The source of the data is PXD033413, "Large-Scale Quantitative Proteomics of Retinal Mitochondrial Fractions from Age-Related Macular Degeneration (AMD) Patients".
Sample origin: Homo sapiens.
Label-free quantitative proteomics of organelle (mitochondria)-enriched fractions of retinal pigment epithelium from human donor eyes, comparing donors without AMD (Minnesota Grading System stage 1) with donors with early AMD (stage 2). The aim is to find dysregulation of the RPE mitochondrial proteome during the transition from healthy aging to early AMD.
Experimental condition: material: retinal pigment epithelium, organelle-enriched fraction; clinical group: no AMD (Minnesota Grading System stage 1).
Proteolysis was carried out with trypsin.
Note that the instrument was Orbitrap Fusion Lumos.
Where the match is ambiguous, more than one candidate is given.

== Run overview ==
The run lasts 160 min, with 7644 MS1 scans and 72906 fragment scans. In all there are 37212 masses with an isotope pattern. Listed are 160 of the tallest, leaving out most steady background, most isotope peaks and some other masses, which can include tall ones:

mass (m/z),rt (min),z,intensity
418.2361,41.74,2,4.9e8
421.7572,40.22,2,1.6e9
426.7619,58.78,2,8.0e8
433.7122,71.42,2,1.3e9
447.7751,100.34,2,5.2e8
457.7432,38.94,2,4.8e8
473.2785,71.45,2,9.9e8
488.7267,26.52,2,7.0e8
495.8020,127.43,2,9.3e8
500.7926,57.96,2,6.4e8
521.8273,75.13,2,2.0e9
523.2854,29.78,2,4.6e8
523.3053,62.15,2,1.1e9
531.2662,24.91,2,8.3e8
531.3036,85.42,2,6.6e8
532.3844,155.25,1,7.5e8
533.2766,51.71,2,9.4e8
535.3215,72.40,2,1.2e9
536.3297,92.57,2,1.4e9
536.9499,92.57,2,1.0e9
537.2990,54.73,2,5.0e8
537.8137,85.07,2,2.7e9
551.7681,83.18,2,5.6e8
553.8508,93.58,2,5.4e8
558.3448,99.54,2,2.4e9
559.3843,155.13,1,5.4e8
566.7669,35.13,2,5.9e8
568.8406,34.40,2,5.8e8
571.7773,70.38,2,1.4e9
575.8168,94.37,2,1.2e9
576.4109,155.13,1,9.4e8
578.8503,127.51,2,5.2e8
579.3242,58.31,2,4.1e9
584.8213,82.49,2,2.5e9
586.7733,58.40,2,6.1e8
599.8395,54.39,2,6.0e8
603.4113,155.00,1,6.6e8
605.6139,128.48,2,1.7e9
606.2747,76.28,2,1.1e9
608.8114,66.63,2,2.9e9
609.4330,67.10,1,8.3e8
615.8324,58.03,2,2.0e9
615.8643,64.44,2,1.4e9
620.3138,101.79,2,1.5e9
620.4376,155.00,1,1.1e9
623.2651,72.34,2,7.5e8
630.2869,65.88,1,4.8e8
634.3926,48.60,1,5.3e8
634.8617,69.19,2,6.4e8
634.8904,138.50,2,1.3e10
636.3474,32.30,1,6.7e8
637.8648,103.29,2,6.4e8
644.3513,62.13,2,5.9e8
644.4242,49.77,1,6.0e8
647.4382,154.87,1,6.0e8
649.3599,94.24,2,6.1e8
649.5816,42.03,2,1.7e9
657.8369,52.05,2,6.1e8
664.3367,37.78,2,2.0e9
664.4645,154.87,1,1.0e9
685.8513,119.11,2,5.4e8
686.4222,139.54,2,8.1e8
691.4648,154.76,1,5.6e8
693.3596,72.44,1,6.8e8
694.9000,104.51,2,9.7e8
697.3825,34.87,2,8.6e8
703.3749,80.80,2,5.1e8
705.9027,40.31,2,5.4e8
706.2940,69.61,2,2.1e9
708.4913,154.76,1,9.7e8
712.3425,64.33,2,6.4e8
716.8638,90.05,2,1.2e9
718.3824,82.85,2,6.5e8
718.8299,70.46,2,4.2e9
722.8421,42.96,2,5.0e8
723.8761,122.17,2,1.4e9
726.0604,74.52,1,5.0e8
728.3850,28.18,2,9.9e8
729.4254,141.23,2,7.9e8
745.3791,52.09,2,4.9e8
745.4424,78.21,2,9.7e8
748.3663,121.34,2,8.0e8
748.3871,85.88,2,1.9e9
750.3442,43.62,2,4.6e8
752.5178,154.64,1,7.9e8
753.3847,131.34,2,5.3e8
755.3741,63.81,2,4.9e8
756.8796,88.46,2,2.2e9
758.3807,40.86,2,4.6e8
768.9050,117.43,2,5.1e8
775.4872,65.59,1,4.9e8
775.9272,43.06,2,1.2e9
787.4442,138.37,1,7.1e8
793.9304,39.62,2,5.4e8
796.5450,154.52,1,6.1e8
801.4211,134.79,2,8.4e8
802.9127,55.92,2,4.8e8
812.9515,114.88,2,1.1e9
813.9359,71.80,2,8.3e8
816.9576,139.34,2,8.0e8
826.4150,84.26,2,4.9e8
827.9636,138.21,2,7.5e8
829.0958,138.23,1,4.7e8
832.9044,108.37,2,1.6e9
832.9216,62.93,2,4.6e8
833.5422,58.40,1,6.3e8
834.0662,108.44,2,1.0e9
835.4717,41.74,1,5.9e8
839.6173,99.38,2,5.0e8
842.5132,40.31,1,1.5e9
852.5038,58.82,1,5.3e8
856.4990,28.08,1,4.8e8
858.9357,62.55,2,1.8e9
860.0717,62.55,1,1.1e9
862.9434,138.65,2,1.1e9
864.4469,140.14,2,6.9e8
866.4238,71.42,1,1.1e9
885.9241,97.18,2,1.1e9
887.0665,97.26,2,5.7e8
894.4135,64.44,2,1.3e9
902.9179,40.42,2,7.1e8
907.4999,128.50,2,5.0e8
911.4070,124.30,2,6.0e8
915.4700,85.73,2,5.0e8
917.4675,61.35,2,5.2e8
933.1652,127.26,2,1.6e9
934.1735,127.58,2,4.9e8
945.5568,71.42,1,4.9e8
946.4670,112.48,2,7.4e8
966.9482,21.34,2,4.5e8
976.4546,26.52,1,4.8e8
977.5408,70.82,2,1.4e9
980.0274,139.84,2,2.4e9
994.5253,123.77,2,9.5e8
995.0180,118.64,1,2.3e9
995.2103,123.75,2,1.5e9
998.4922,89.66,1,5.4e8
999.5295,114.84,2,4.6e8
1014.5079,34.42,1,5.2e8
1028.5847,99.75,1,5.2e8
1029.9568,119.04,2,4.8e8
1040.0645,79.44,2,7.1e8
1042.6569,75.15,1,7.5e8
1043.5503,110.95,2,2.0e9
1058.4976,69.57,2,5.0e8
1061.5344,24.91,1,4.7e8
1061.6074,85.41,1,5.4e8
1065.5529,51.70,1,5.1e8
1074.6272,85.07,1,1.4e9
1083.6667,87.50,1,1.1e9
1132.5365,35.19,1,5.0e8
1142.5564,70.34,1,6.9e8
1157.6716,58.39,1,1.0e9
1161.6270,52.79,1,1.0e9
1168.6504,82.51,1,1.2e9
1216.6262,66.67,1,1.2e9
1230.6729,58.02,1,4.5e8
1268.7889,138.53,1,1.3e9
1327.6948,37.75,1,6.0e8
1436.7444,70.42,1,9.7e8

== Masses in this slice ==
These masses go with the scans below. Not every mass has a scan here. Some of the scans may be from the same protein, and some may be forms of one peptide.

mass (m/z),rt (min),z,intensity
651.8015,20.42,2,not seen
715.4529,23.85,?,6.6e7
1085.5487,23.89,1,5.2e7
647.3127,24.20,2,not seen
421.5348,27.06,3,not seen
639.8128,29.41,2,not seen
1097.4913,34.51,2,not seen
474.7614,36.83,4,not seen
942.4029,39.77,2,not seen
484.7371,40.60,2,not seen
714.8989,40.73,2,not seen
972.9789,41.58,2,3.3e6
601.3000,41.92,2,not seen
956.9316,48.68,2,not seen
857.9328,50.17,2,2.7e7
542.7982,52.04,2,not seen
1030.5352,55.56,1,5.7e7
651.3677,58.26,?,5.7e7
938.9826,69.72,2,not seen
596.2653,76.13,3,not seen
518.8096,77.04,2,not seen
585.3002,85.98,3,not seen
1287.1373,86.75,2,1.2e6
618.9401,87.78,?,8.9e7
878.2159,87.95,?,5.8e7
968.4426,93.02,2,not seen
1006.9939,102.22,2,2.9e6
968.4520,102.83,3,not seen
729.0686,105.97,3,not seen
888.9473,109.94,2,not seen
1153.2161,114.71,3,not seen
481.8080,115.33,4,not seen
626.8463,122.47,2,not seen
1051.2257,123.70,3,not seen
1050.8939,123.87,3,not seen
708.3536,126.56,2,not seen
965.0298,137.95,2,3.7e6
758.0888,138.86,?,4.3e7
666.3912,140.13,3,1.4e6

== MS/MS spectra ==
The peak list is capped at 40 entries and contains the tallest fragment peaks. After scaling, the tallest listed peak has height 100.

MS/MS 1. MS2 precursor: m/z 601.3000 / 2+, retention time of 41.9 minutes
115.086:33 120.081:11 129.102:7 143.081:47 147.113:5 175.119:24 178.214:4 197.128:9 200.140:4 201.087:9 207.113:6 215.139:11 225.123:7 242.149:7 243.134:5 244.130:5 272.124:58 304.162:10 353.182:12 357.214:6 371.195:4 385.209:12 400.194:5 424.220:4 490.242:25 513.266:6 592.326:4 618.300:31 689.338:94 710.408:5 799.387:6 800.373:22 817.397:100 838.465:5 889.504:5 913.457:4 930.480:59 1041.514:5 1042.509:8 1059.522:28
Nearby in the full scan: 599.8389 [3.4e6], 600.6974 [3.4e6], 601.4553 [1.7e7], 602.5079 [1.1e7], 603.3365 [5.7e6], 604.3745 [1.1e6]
Best candidate: AAELQAQWER, firm, 99%
Marked peaks: 817.397 is y6 | 689.338 is y5 | 930.480 is y7 | 272.124 is b3 | 143.081 is b2 | 115.086 is a2 | 618.300 is y4 | 1059.522 is y8 | 490.242 is y3 | 175.119 is y1 | 800.373 is y6-NH3 | 353.182 is internal ELQ-H2O | 385.209 is b4 | 215.139 is internal EL-CO | 304.162 is y2 | 201.087 is internal AE | 242.149 is internal LQ | 225.123 is internal EL-H2O | 799.387 is y6-H2O | 513.266 is b5 | 357.214 is a4 | 244.130 is a3 | 243.134 is internal EL | 1041.514 is y8-H2O | 400.194 is y6-H2O 2+ | 913.457 is y7-NH3 | 371.195 is internal ELQ

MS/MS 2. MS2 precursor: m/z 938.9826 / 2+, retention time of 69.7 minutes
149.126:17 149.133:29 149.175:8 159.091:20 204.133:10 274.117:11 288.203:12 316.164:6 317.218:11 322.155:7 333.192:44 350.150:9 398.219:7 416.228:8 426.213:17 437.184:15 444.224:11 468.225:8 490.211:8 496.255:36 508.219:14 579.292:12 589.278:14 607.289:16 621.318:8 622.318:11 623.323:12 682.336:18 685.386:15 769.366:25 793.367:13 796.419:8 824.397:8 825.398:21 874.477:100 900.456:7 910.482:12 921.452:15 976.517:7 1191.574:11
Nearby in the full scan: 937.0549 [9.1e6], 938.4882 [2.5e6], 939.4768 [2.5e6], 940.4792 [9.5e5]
Best candidate: ITSSNFLHYQPAAELGK via the M+1 peak, fair, 80%
Marked peaks: 685.386 is y7 | 1191.574 is b10 | 317.218 is y3 | 204.133 is y2 | 796.419 is y8-NH3 | 976.517 is y9 | 398.219 is y8-H2O 2+ | 900.456 is b8

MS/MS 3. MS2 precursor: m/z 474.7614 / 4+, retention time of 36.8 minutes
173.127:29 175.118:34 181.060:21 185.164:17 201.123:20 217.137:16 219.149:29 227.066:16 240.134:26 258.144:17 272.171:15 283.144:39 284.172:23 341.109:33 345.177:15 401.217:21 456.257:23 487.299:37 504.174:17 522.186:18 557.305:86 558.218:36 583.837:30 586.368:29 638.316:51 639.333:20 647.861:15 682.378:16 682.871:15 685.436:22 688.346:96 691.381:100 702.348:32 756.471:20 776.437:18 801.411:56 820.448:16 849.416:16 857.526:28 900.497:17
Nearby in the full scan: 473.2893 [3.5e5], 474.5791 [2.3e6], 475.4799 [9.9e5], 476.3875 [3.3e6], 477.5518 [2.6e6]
Best candidate: GSLSGLSQATHTAVVSKPR, firm, 99%
Marked peaks: 691.381 is y13 2+ | 801.411 is b9 | 487.299 is y4 | 175.118 is y1 | 583.837 is y11 2+ | 586.368 is y5 | 173.127 is internal SL-CO | 857.526 is y8 | 240.134 is b3-H2O | 685.436 is y6 | 201.123 is internal SL | 756.471 is y7 | 776.437 is y15 2+ | 258.144 is b3 | 682.378 is y13-H2O 2+ | 682.871 is y13-NH3 2+ | 647.861 is y12 2+ | 272.171 is y2 | 345.177 is b4
Another precursor seems to contribute: EDNYVIMTTAHK [z=3] - 284.172 is y2 | 456.257 is y4 | 522.186 is b4 | 557.305 is y5 | 688.346 is y6 | 900.497 is y8

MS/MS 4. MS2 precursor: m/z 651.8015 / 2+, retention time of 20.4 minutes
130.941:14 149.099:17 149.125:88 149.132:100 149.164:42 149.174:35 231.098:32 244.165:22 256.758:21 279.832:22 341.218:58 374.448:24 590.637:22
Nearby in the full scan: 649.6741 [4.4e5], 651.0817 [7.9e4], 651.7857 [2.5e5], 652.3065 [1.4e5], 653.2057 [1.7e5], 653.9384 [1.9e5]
Best candidate: TEEQM[Oxidation]AQQPPK, good, 90%
Marked peaks: 341.218 is y3 | 231.098 is b2 | 244.165 is y2

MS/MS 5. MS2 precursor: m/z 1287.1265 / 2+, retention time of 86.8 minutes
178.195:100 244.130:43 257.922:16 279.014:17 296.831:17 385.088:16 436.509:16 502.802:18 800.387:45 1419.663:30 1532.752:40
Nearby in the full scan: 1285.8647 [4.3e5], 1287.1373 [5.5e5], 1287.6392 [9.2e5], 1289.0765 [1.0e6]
Best candidate: KLGYDTGPSDTQGVLGPSPPQSFPQ, tentative, 60%
Marked peaks: 800.387 is y7 | 244.130 is y2 | 1532.752 is b15 | 1419.663 is b14

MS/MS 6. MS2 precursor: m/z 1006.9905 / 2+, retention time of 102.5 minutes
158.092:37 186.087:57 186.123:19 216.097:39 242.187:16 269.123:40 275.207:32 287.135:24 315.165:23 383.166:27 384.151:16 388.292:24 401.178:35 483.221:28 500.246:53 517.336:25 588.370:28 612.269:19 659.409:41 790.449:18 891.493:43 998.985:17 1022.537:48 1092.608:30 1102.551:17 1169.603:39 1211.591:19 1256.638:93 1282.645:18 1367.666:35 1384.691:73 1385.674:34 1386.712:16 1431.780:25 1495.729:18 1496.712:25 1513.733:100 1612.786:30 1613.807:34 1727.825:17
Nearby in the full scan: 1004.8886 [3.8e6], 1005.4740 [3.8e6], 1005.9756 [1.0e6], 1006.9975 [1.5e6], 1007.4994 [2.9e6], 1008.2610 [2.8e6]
Best candidate: NATNVEQSFMTMAAEIKK, firm, 99%
Marked peaks: 1513.733 is y13 | 1256.638 is y11 | 1384.691 is y12 | 186.087 is b2 | 500.246 is b5 | 1022.537 is y9 | 891.493 is y8 | 659.409 is y6 | 269.123 is b3-H2O | 1169.603 is y10 | 216.097 is internal TN | 158.092 is a2 | 1367.666 is y12-NH3 | 401.178 is b4 | 275.207 is y2 | 588.370 is y5 | 483.221 is b5-NH3 | 383.166 is b4-H2O | 517.336 is y4 | 1496.712 is y13-NH3 | 287.135 is b3 | 388.292 is y3 | 315.165 is internal TNV | 1495.729 is y13-H2O | 790.449 is y7 | 384.151 is b4-NH3 | 242.187 is internal IK

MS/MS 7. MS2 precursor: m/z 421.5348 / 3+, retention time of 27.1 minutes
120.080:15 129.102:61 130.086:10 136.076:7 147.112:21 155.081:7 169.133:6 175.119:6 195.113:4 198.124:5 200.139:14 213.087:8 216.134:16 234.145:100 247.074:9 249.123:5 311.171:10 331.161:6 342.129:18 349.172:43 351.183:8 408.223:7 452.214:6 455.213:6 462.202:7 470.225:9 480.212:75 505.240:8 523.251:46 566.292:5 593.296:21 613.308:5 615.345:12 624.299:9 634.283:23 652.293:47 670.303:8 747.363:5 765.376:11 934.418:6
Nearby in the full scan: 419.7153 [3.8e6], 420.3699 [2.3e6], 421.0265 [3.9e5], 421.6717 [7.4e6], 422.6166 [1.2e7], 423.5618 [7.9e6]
Best candidate: EAKPDELMDSK, good, 90% or EAKPEDLMDSK, speculative, 5%
Marked peaks for the first candidate: 234.145 is y2 | 480.212 is y4 | 129.102 is y1-H2O | 652.293 is b6-H2O | 523.251 is b5-H2O | 349.172 is y3 | 147.112 is y1 | 593.296 is y5 | 342.129 is internal PDE | 216.134 is y2-H2O | 200.139 is internal AK | 765.376 is b7-H2O | 130.086 is y1-NH3 | 311.171 is b3-H2O | 247.074 is internal MD | 470.225 is internal KPDE | 670.303 is b6 | 213.087 is internal PD | 408.223 is b4-H2O | 462.202 is y4-H2O | 331.161 is y3-H2O | 934.418 is y8 | 455.213 is internal PDEL

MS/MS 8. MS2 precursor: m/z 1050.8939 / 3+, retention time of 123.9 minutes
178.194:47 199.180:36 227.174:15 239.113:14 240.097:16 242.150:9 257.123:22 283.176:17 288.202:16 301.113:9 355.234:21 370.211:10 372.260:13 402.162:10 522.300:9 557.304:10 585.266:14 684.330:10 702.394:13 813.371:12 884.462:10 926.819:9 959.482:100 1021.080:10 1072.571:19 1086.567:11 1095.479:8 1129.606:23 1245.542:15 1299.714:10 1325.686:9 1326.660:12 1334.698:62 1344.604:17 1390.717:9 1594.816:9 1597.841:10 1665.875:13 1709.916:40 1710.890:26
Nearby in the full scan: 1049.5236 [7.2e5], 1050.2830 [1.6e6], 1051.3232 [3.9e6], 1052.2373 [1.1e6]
Best candidate: LIQQPQNASMFVNRPALGILPPENFVEK, good, 90%
Marked peaks: 959.482 is y8 | 1334.698 is y24 2+ | 199.180 is a2 | 1129.606 is y20 2+ | 355.234 is b3 | 1072.571 is y9 | 227.174 is b2 | 585.266 is internal PPENF | 370.211 is internal IQQ | 1325.686 is y24-H2O 2+ | 522.300 is y4 | 242.150 is internal ALG

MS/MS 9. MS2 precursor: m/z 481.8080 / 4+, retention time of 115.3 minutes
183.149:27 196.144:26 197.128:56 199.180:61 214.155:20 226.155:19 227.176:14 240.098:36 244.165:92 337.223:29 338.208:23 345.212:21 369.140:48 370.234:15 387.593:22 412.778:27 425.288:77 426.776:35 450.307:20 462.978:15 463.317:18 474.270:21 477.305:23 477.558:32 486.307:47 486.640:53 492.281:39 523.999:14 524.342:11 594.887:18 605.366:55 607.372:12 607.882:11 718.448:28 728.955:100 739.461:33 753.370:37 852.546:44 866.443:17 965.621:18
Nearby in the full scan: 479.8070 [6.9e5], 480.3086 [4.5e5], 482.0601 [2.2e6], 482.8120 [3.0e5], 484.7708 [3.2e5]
Best candidate: QILLPFRKPLIIFTPK, good, 90%
Marked peaks: 728.955 is y12 2+ | 244.165 is y2 | 199.180 is internal IL-CO | 605.366 is y5 | 486.640 is y12 3+ isotope | 486.307 is y12 3+ | 492.281 is y4 | 739.461 is internal PFRKPL | 477.558 is precursor-H2O 4+ isotope | 337.223 is b3-H2O | 718.448 is y6 | 477.305 is precursor-H2O 4+ | 338.208 is b3-NH3 | 345.212 is y3 | 474.270 is y4-H2O | 450.307 is b4-H2O | 214.155 is a2 | 226.155 is y2-H2O | 594.887 is b10-H2O 2+ | 227.176 is internal IL | 523.999 is y13 3+

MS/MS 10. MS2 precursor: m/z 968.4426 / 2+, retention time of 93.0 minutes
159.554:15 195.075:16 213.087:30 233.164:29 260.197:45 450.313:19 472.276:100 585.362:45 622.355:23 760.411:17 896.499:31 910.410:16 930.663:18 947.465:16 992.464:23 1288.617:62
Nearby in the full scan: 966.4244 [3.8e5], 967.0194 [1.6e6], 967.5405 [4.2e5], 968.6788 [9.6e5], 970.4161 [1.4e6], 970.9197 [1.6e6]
Best candidate: FLQM[Oxidation]C[Carbamidomethyl]NDDPDVLPDLK, good, 90%
Marked peaks: 472.276 is y4 | 260.197 is y2 | 585.362 is y5 | 896.499 is y8 | 213.087 is internal DP | 233.164 is a2

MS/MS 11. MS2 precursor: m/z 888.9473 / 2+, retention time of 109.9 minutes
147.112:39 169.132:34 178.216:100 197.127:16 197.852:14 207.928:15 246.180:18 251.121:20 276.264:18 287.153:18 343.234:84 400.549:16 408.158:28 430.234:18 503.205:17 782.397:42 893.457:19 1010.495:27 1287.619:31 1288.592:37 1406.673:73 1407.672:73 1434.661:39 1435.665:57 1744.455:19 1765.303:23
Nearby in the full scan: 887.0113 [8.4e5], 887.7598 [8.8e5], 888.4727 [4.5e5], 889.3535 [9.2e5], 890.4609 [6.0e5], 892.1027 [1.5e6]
Best candidate: FRYPFAPMYGGFPVK, good, 90%
Marked peaks: 343.234 is y3 | 1407.672 is a12 isotope | 1406.673 is a12 | 1435.665 is b12 isotope | 782.397 is b6 | 147.112 is y1 | 1434.661 is b12 | 1287.619 is b11 | 1010.495 is b8 | 287.153 is b2-NH3 | 246.180 is y2

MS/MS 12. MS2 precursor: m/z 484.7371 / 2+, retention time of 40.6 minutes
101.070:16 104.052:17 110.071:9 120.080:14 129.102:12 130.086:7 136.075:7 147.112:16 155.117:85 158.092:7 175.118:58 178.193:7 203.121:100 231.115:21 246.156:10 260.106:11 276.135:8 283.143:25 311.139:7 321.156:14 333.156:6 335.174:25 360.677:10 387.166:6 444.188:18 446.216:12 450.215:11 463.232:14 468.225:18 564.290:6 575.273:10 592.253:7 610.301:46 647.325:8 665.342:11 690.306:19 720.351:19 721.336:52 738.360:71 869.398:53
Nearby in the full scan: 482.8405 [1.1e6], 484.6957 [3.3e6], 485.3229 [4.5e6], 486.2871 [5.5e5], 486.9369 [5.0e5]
Best candidate: VMQFQGMK, firm, 99%
Marked peaks: 203.121 is a2 | 738.360 is y6 | 869.398 is y7 | 721.336 is y6-NH3 | 610.301 is y5 | 335.174 is y3 | 231.115 is b2 | 104.052 is imm(M) | 147.112 is y1 | 101.070 is imm(Q) | 120.080 is imm(F) | 463.232 is y4 | 129.102 is y1-H2O | 260.106 is internal MQ | 276.135 is internal QF | 130.086 is y1-NH3 | 333.156 is internal FQG

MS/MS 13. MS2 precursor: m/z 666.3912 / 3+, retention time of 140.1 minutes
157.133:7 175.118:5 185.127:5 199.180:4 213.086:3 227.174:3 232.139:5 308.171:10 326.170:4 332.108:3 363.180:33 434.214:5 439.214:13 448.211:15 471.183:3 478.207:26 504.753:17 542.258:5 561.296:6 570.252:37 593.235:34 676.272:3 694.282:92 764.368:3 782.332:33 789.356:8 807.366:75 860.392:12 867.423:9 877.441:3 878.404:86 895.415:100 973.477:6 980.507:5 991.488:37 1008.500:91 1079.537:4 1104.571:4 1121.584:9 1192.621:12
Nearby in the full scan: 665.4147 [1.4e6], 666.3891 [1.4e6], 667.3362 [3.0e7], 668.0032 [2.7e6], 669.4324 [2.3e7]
Best candidate: unassigned

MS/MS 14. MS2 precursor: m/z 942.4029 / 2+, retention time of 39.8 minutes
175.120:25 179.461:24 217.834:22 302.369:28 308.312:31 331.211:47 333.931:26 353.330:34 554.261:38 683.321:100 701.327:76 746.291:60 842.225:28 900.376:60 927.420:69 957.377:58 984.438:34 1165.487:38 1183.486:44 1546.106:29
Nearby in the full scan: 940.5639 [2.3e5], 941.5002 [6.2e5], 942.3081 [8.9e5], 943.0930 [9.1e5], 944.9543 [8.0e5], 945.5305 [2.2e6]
Best candidate: LEHSSFPEGPGPGSGDEAN, good, 90%
Marked peaks: 683.321 is b6-H2O | 701.327 is b6 | 927.420 is b8 | 900.376 is y10 | 746.291 is y8 | 957.377 is y11 | 1183.486 is y13 | 554.261 is b5 | 1165.487 is y13-H2O | 984.438 is b9

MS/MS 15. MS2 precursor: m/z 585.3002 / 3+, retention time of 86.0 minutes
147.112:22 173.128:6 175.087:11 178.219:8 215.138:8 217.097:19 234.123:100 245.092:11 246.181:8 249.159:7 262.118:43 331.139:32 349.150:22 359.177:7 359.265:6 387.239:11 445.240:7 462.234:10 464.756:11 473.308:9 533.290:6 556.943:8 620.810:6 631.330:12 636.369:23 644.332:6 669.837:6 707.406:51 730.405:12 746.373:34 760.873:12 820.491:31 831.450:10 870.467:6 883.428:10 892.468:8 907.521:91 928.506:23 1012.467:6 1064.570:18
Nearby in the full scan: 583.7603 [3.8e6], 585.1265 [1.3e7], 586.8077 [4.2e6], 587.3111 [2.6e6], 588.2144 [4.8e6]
Best candidate: [Acetyl]-MVPPGKKPAGEASNSNK, speculative, 30%
Marked peaks: 147.112 is y1 | 462.234 is y4 | 644.332 is y13 2+
Another precursor seems to contribute: NFSIAYNIVK [z=2] - 246.181 is y2 | 262.118 is b2 | 349.150 is b3 | 359.265 is y3 | 473.308 is y4 | 636.369 is y5 | 707.406 is y6 | 820.491 is y7 | 907.521 is y8

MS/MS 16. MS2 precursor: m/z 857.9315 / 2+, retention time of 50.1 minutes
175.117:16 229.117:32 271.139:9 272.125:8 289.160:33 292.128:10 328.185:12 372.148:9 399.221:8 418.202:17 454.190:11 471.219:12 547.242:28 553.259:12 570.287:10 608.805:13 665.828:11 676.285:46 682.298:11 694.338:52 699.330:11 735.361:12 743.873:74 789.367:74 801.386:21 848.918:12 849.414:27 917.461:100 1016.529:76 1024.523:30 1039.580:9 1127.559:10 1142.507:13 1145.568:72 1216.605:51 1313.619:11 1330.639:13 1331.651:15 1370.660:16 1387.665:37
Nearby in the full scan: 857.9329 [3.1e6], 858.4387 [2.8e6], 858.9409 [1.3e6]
Best candidate: LDVGNAEVKLEEENR, firm, 99%
Marked peaks: 917.461 is y7 | 1016.529 is y8 | 789.367 is y6 | 743.873 is y13 2+ | 1145.568 is y9 | 694.338 is y12 2+ | 1216.605 is y10 | 676.285 is y5 | 1387.665 is y12 | 289.160 is y2 | 229.117 is b2 | 547.242 is y4 | 849.414 is precursor-NH3 2+ | 801.386 is y14 2+ | 418.202 is y3 | 175.117 is y1 | 1331.651 is y11 isotope | 608.805 is y10 2+ | 1330.639 is y11 | 328.185 is b3 | 735.361 is y13-NH3 2+ | 848.918 is precursor-H2O 2+ | 553.259 is b6-NH3 | 682.298 is b7-NH3 | 665.828 is y11 2+ | 1313.619 is y11-NH3 | 699.330 is b7 | 570.287 is b6 | 1127.559 is y9-H2O | 271.139 is internal VGN | 1039.580 is b10 | 372.148 is internal GNAE

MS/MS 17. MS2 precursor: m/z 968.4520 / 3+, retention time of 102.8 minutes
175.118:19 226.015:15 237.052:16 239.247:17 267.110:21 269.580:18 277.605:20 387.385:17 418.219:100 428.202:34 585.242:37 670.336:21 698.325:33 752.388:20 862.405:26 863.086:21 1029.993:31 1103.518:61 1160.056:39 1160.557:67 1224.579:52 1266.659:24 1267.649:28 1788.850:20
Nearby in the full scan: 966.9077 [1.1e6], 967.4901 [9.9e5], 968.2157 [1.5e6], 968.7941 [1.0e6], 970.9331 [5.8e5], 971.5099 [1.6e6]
Best candidate: GNFHEIFNLTENERPLAVC[Carbamidomethyl]EN[Deamidated]GWR, good, 90%
Marked peaks: 418.219 is y3 | 1160.557 is y19 2+ isotope | 1103.518 is y18 2+ | 1224.579 is y20 2+ | 1160.056 is y19 2+ | 585.242 is b5 | 698.325 is b6 | 1029.993 is y17 2+ | 862.405 is y21 3+ | 267.110 is internal HE | 175.118 is y1

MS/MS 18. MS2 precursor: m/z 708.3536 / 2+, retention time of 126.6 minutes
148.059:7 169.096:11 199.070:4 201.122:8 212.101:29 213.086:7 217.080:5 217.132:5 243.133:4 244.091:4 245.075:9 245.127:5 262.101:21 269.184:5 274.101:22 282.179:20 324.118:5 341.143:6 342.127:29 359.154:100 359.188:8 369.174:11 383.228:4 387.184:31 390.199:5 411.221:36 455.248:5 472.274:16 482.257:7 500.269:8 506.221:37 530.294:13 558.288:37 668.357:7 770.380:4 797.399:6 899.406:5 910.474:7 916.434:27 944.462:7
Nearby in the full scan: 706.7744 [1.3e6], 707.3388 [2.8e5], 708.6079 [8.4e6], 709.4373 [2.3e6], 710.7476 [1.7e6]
Best candidate: ISEGLPALEFPNE, firm, 99%
Marked peaks: 359.154 is y3 | 558.288 is internal PALEF | 506.221 is y4 | 411.221 is internal PALE | 387.184 is b4 | 212.101 is internal PN | 342.127 is y3-NH3 | 916.434 is y8 | 274.101 is internal SEG | 262.101 is y2 | 282.179 is internal LPA | 472.274 is a5 | 369.174 is b4-H2O | 169.096 is internal PA | 245.075 is y2-NH3 | 500.269 is b5 | 359.188 is a4 | 201.122 is b2 | 668.357 is b7 | 910.474 is b9 | 482.257 is b5-H2O | 148.059 is y1 | 341.143 is y3-H2O | 899.406 is y8-NH3 | 217.080 is internal SE | 390.199 is internal LEF | 217.132 is internal FP-CO | 245.127 is internal FP | 243.133 is internal LE | 244.091 is y2-H2O | 199.070 is internal SE-H2O

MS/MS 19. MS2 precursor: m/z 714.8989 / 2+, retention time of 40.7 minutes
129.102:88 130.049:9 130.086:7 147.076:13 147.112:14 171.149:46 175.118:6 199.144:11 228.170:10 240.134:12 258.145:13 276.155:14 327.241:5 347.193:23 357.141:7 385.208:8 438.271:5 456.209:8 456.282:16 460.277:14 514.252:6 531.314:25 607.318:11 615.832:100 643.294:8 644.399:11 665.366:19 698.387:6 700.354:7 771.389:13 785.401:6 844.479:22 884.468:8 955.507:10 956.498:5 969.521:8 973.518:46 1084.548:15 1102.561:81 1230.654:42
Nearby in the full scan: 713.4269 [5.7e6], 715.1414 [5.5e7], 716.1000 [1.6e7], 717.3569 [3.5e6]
Best candidate: VVKEEEAIALAEK, firm, 99%
Marked peaks: 615.832 is y11 2+ | 129.102 is y1-H2O | 1102.561 is y10 | 973.518 is y9 | 171.149 is a2 | 1230.654 is y11 | 531.314 is y5 | 347.193 is y3 | 844.479 is y8 | 665.366 is y12 2+ | 456.282 is b4 | 1084.548 is y10-H2O | 147.112 is y1 | 460.277 is y4 | 276.155 is y2 | 258.145 is y2-H2O | 644.399 is y6 | 199.144 is b2 | 607.318 is y11-NH3 2+ | 955.507 is y9-H2O | 228.170 is internal VK | 385.208 is internal EAIA | 969.521 is b9 | 130.086 is y1-NH3 | 785.401 is b7 | 438.271 is b4-H2O | 327.241 is b3 | 956.498 is y9-NH3

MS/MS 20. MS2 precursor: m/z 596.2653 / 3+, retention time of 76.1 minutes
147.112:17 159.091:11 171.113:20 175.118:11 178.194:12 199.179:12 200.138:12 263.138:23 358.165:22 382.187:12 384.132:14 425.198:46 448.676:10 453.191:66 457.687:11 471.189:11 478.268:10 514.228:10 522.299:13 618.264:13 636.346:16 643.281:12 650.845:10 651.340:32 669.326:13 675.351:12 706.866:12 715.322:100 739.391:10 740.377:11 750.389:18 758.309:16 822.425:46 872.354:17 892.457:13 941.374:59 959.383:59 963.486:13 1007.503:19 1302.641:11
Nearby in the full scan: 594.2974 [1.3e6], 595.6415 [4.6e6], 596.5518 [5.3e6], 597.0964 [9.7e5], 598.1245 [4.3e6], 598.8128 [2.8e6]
Best candidate: LGDHGYDNSLPSMHPF, firm, 99%
Marked peaks: 715.322 is y6 | 453.191 is internal PSMH | 959.383 is b9 | 941.374 is b9-H2O | 263.138 is y2 | 358.165 is y6 2+ | 171.113 is b2 | 872.354 is b8 | 758.309 is b7 | 618.264 is y5 | 643.281 is b6 | 382.187 is y3-H2O | 471.189 is b9-H2O 2+

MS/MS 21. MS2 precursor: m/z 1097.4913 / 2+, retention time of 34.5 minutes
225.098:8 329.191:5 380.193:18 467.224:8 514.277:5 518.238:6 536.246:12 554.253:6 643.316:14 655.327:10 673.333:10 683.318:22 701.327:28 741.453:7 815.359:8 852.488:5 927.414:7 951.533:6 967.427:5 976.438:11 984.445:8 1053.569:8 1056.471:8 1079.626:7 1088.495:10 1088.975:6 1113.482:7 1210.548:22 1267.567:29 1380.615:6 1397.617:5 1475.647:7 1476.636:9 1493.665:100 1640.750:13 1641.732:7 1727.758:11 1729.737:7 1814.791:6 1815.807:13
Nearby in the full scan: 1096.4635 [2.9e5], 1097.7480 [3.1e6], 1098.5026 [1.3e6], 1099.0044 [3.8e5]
Against scan 14, this peptide measures about 310.18 Da heavier. Recurring here: scan 14's b5, b6, b8 and b9. Moved by the same mass: scan 14's y8 to 1056.471 (y11 here), y10 to 1210.548 (y13 here), y11 to 1267.567 (y14 here), y13 to 1493.665 (y16 here).
Best candidate: LEHSSFPEGPGPGSGDEANGPR, firm, 99%
Marked peaks: 1493.665 is y16 | 1267.567 is y14 | 701.327 is b6 | 1210.548 is y13 | 683.318 is b6-H2O | 380.193 is b3 | 643.316 is y6 | 1640.750 is y17 | 1815.807 is y19 isotope | 536.246 is b5-H2O | 1727.758 is y18 | 976.438 is y20 2+ | 1088.495 is precursor-H2O 2+ | 673.333 is a6 | 1476.636 is y16-NH3 | 467.224 is b4 | 1056.471 is y11 | 225.098 is internal HS | 815.359 is y8 | 984.445 is b9 | 1475.647 is y16-H2O | 927.414 is b8 | 1113.482 is y12 | 1814.791 is y19 | 554.253 is b5 | 1088.975 is precursor-NH3 2+ | 329.191 is y3 | 514.277 is y5 | 967.427 is y20-H2O 2+

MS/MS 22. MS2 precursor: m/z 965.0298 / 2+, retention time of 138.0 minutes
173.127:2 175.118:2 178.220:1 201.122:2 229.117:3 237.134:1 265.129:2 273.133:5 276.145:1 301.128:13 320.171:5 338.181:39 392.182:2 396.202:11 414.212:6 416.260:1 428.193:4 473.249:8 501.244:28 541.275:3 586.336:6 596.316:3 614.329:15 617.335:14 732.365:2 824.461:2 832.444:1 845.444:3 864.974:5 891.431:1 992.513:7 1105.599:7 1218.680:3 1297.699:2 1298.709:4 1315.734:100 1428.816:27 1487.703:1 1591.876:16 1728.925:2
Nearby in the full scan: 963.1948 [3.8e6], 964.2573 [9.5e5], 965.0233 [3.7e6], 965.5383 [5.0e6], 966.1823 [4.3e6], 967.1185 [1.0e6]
Best candidate: TVHYLPILFIDQLSNR, firm, 99%
Marked peaks: 1315.734 is y11 | 338.181 is b3 | 501.244 is b4 | 1428.816 is y12 | 1591.876 is y13 | 614.329 is b5 | 617.335 is y5 | 301.128 is internal HY | 473.249 is a4 | 992.513 is y8 | 1105.599 is y9 | 414.212 is internal HYL | 586.336 is a5 | 320.171 is b3-H2O | 864.974 is y14 2+ | 273.133 is internal HY-CO | 1298.709 is y11-NH3 | 229.117 is internal ID | 845.444 is y7 | 596.316 is b5-H2O | 1218.680 is y10 | 201.122 is b2 | 824.461 is b7 | 1728.925 is y14 | 732.365 is y6 | 175.118 is y1 | 173.127 is a2 | 237.134 is internal VH

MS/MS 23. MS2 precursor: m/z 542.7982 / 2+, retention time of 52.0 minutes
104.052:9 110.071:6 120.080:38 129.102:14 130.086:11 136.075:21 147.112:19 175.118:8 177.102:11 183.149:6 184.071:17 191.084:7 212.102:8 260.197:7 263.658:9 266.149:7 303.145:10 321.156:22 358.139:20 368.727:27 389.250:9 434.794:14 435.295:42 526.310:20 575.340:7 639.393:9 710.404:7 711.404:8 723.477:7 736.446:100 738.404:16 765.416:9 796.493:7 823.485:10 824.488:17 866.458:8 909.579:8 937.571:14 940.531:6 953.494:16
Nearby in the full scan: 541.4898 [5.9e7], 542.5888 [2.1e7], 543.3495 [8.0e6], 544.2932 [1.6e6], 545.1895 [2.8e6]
Best candidate: GSGFPIHLTR, firm, 99%
Marked peaks: 736.446 is y6 | 120.080 is imm(F) | 368.727 is y6 2+ | 526.310 is y4 | 184.071 is b3-H2O | 389.250 is y3 | 639.393 is y5 | 175.118 is y1 | 940.531 is y8 | 110.071 is imm(H)
Another precursor seems to contribute: MSQYLDSLK [z=2] - 147.112 is y1 | 260.197 is y2 | 575.340 is y5 | 738.404 is y6 | 866.458 is y7 | 953.494 is y8

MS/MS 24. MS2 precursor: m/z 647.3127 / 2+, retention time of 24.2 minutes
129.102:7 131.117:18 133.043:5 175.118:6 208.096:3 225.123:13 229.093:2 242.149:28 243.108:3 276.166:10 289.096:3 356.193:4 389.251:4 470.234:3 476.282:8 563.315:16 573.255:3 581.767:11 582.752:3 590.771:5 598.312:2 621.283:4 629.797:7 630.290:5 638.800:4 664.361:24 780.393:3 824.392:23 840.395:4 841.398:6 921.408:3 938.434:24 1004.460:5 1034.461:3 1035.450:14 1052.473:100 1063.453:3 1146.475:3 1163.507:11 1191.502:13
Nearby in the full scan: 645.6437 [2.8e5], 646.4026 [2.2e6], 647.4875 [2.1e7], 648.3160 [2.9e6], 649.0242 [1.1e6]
Best candidate: LQNNC[Carbamidomethyl]TSSITR, firm, 99%
Marked peaks: 1052.473 is y9 | 242.149 is b2 | 938.434 is y8 | 664.361 is y6 | 824.392 is y7 | 563.315 is y5 | 1035.450 is y9-NH3 | 225.123 is b2-NH3 | 1163.507 is y10-NH3 | 581.767 is y10-H2O 2+ | 276.166 is y2 | 476.282 is y4 | 175.118 is y1 | 133.043 is imm(C(cam)) | 590.771 is y10 2+ | 638.800 is precursor-NH3 2+ | 389.251 is y3 | 356.193 is b3 | 921.408 is y8-NH3 | 1034.461 is y9-H2O | 470.234 is b4 | 243.108 is internal QN | 229.093 is internal NN

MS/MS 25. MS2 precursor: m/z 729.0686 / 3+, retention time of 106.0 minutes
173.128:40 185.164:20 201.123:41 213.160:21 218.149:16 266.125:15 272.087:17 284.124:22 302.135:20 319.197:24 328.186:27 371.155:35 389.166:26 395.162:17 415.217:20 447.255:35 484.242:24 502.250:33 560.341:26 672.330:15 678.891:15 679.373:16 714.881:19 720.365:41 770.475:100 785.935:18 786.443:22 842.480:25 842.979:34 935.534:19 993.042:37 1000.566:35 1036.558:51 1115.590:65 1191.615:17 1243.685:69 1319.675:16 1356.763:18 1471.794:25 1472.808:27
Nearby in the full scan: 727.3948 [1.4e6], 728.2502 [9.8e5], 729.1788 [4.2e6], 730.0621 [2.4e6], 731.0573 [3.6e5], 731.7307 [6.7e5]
Best candidate: ISDSVLVDIKDTEPLIQTAK, firm, 99%
Marked peaks: 770.475 is y7 | 1243.685 is y11 | 1115.590 is y10 | 1036.558 is y19 2+ | 201.123 is b2 | 173.128 is a2 | 993.042 is y18 2+ | 1000.566 is y9 | 447.255 is y4 | 842.979 is y15 2+ isotope | 502.250 is b5 | 1472.808 is y13 isotope | 328.186 is internal LVD | 560.341 is y5 | 389.166 is internal SDSV | 1471.794 is y13 | 842.480 is y15 2+ | 319.197 is y3 | 484.242 is b5-H2O | 786.443 is y14 2+ isotope | 284.124 is internal DSV-H2O | 213.160 is internal VL | 415.217 is internal DSVL | 185.164 is internal VL-CO | 302.135 is internal DSV | 935.534 is y17 2+ | 1356.763 is y12 | 785.935 is y14 2+ | 218.149 is y2 | 678.891 is y12 2+

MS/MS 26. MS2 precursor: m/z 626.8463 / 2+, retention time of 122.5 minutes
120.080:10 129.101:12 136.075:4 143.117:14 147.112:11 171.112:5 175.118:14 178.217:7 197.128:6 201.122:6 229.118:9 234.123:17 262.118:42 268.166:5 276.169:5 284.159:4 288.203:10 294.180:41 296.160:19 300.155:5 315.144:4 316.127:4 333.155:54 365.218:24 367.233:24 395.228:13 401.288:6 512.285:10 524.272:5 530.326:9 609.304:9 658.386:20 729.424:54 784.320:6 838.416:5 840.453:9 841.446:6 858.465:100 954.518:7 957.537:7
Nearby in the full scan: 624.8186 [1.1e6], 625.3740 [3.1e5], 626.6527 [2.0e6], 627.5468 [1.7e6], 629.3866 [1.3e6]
Best candidate: [Gln->pyro-Glu]-QIAVEAQEILR, firm, 99%
Marked peaks: 858.465 is y7 | 729.424 is y6 | 367.233 is a4 | 365.218 is y6 2+ | 658.386 is y5 | 296.160 is b3 | 143.117 is internal AV-CO | 175.118 is y1 | 395.228 is b4 | 288.203 is y2 | 229.118 is internal VE | 840.453 is y7-H2O | 530.326 is y4 | 957.537 is y8 | 841.446 is y7-NH3 | 401.288 is y3 | 201.122 is internal VE-CO | 197.128 is a2 | 300.155 is internal AVE | 268.166 is a3 | 524.272 is b5 | 171.112 is internal AV

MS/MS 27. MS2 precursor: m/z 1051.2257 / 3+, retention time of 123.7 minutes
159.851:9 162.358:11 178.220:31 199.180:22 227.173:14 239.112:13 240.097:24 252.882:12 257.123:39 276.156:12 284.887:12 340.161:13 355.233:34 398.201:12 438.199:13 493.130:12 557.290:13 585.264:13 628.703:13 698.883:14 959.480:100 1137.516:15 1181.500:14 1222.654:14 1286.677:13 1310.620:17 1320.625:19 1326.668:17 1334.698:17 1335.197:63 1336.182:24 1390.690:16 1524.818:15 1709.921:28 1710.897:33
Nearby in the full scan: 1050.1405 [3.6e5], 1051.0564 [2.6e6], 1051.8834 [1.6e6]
Best candidate: LIQQPQNASMFVN[Deamidated]RPALGILPPENFVEK, tentative, 40% or LIQQPQN[Deamidated]ASMFVNRPALGILPPENFVEK, speculative, 30%
Marked peaks for the first candidate: 959.480 is y8 | 1335.197 is y24 2+ | 257.123 is internal QQ | 355.233 is b3 | 199.180 is a2 | 1326.668 is y24-NH3 2+ | 1390.690 is y25-NH3 2+ | 227.173 is b2 | 1222.654 is y22 2+ | 438.199 is internal PPEN | 340.161 is internal PQN | 1286.677 is y23 2+ | 276.156 is y2

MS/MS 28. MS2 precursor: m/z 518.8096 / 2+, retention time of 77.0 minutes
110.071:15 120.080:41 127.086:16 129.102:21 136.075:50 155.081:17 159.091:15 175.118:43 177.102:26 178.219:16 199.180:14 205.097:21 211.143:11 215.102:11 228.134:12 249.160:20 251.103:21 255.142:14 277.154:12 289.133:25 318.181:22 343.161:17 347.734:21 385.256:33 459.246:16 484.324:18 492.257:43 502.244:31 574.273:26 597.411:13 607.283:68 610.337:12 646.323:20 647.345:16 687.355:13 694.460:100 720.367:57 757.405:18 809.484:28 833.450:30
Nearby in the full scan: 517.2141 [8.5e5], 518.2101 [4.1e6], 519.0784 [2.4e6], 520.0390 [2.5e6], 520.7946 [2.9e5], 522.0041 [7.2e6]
Best candidate: AGVDPLVPLR, firm, 99%
Marked peaks: 694.460 is y6 | 175.118 is y1 | 385.256 is y3 | 809.484 is y7 | 347.734 is y6 2+ | 484.324 is y4 | 343.161 is b4 | 597.411 is y5 | 228.134 is b3
Another precursor seems to contribute: GFLIDGYPR [z=2] - 205.097 is b2 | 318.181 is b3 | 492.257 is y4 | 607.283 is y5 | 720.367 is y6 | 833.450 is y7

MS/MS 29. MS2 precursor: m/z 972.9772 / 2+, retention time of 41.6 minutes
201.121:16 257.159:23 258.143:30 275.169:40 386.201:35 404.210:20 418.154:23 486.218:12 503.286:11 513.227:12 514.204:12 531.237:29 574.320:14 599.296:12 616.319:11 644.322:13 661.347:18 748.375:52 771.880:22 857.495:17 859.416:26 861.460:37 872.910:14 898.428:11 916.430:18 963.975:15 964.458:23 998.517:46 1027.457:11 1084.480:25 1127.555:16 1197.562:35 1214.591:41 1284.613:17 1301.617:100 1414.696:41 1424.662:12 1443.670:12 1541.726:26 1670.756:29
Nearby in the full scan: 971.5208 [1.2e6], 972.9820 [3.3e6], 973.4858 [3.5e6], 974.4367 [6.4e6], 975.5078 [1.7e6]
Best candidate: ISSDQLSSEHLSSAVEQK, firm, 99%
Marked peaks: 1301.617 is y12 | 748.375 is y7 | 998.517 is y9 | 1214.591 is y11 | 1414.696 is y13 | 275.169 is y2 | 861.460 is y8 | 1197.562 is b11 | 386.201 is y3-H2O | 258.143 is y2-NH3 | 1670.756 is b16 | 531.237 is b5 | 1541.726 is b15 | 1084.480 is b10 | 257.159 is y2-H2O | 418.154 is internal SSDQ | 964.458 is precursor-NH3 2+ | 771.880 is y14 2+ | 404.210 is y3 | 661.347 is y6 | 916.430 is y17 2+ | 1284.613 is b12 | 201.121 is b2 | 1127.555 is y10 | 963.975 is precursor-H2O 2+ | 872.910 is y16 2+ | 574.320 is y5 | 644.322 is b6 | 513.227 is b5-H2O | 1424.662 is b14-H2O | 514.204 is b5-NH3 | 503.286 is y4

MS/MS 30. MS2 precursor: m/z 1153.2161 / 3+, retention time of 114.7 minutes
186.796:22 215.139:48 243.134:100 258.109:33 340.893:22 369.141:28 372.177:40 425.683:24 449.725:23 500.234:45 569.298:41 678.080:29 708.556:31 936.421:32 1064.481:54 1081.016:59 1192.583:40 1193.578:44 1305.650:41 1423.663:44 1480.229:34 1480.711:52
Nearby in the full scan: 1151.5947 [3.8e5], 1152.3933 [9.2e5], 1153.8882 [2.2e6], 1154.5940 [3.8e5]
Best candidate: LEEQLNDLTELHQNEMTNLKQELASMEEK, good, 90%
Marked peaks: 243.134 is b2 | 1064.481 is y9 | 215.139 is a2 | 500.234 is b4 | 1193.578 is y10 isotope | 1305.650 is y11 | 372.177 is b3 | 1192.583 is y10 | 258.109 is internal EQ | 936.421 is y8

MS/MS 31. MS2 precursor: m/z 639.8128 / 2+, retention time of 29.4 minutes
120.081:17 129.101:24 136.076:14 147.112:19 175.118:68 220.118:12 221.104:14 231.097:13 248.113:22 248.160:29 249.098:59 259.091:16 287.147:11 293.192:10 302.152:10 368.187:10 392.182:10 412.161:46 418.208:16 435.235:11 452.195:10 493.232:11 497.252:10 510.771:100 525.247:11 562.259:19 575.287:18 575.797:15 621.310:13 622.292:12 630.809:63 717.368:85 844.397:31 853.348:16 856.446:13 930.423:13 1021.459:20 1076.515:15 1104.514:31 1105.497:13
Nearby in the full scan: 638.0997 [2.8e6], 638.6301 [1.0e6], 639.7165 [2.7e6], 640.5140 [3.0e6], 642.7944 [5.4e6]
Best candidate: EEFRPNAPYR, firm, 99%
Marked peaks: 510.771 is y8 2+ | 717.368 is y6 | 175.118 is y1 | 630.809 is precursor-H2O 2+ | 844.397 is b7 | 1104.514 is b9 | 562.259 is b4 | 575.287 is y9 2+ | 120.081 is imm(F) | 259.091 is b2 | 418.208 is y3-NH3 | 1076.515 is a9 | 136.076 is imm(Y) | 856.446 is y7-NH3 | 231.097 is a2 | 435.235 is y3 | 302.152 is y5-NH3 2+

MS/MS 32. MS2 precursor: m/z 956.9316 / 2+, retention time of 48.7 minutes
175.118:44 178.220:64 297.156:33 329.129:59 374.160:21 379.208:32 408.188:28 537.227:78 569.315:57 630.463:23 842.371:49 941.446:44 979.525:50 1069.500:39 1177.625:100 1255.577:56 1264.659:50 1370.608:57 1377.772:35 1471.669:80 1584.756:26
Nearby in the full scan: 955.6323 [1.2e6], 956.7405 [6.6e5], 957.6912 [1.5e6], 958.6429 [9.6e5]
Best candidate: APC[Carbamidomethyl]ITDWQQEDGTVHR, firm, 99%
Marked peaks: 1471.669 is y12 | 329.129 is b3 | 1370.608 is y11 | 569.315 is y5 | 1255.577 is y10 | 175.118 is y1 | 941.446 is y8 | 1069.500 is y9 | 1584.756 is y13

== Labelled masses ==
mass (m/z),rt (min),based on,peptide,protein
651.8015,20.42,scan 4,TEEQM[Oxidation]AQQPPK,GRAMD4
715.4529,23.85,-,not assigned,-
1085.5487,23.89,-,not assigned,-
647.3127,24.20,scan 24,LQNNC[Carbamidomethyl]TSSITR,TMEM120A
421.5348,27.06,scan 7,EAKPDELMDSK,VAPA
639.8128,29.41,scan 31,EEFRPNAPYR,ABAT
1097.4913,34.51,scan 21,LEHSSFPEGPGPGSGDEANGPR,SPTBN2
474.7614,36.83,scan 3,GSLSGLSQATHTAVVSKPR,TMCC2
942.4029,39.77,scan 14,LEHSSFPEGPGPGSGDEAN,SPTBN2
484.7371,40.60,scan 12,VMQFQGMK,LGMN
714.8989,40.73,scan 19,VVKEEEAIALAEK,RAB27A
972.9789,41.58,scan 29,ISSDQLSSEHLSSAVEQK,VWA8
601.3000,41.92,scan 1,AAELQAQWER,SPTBN2
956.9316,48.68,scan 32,APC[Carbamidomethyl]ITDWQQEDGTVHR,IL6ST
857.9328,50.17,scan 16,LDVGNAEVKLEEENR,BCAP31
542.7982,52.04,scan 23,GSGFPIHLTR,CYP7B1
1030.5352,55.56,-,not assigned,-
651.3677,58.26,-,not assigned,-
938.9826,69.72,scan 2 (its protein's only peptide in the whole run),ITSSNFLHYQPAAELGK via the M+1 peak (uncertain),"MKS1, if the peptide is right (rests on one peptide)"
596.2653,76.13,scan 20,LGDHGYDNSLPSMHPF,ENPP4
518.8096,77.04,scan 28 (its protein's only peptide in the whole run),AGVDPLVPLR,NAGK (rests on one peptide)
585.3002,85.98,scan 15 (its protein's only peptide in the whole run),[Acetyl]-MVPPGKKPAGEASNSNK (only a guess),"C17orf113, if the peptide is right (rests on one peptide)"
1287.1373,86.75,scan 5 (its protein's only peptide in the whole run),KLGYDTGPSDTQGVLGPSPPQSFPQ (uncertain),"B9D1, if the peptide is right (rests on one peptide)"
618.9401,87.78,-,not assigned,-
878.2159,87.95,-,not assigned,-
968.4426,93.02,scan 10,FLQM[Oxidation]C[Carbamidomethyl]NDDPDVLPDLK,OGDH
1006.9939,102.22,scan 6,NATNVEQSFMTMAAEIKK,RAB1A
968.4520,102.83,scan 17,GNFHEIFNLTENERPLAVC[Carbamidomethyl]EN[Deamidated]GWR,GRAMD4
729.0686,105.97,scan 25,ISDSVLVDIKDTEPLIQTAK,CCT5
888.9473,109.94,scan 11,FRYPFAPMYGGFPVK,TMEM68
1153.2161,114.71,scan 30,LEEQLNDLTELHQNEMTNLKQELASMEEK,TMCC2
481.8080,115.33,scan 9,QILLPFRKPLIIFTPK,OGDH (or a close relative)
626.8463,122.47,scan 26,[Gln->pyro-Glu]-QIAVEAQEILR,FLOT2
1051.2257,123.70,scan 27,LIQQPQNASMFVN[Deamidated]RPALGILPPENFVEK (only a guess),"ABAT, if the peptide is right"
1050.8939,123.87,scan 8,LIQQPQNASMFVNRPALGILPPENFVEK,ABAT
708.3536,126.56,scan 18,ISEGLPALEFPNE,C9
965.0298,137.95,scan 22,TVHYLPILFIDQLSNR,CLPTM1L
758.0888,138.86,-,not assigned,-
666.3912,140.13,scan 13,not assigned,-

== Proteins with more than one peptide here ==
- Scans 1, 14 and 21: 3 peptides of Spectrin beta chain, non-erythrocytic 2 (SPTBN2, O15020). These scans cover residues 722-731 and 2158-2179 of its 2390 residues.
- Scans 3 and 30: 2 peptides of Transmembrane and coiled-coil domains protein 2 (TMCC2, O75069). These scans cover residues 408-426 and 565-593 of its 709 residues.
- Scans 4 and 17: 2 peptides of GRAM domain-containing protein 4 (GRAMD4, Q6IC98). These scans cover residues 136-146 and 445-468 of its 578 residues.
- Scans 8 and 31: 2 peptides of 4-aminobutyrate aminotransferase, mitochondrial (ABAT, P80404). These scans cover residues 115-142 and 368-377 of its 500 residues. Scan 27 may belong here too.
- Scans 9 and 10: 2 peptides of 2-oxoglutarate dehydrogenase complex component E1 (OGDH, Q02218). These scans cover residues 798-813 and 845-860 of its 1023 residues. 1 of the peptides could also come from a close relative.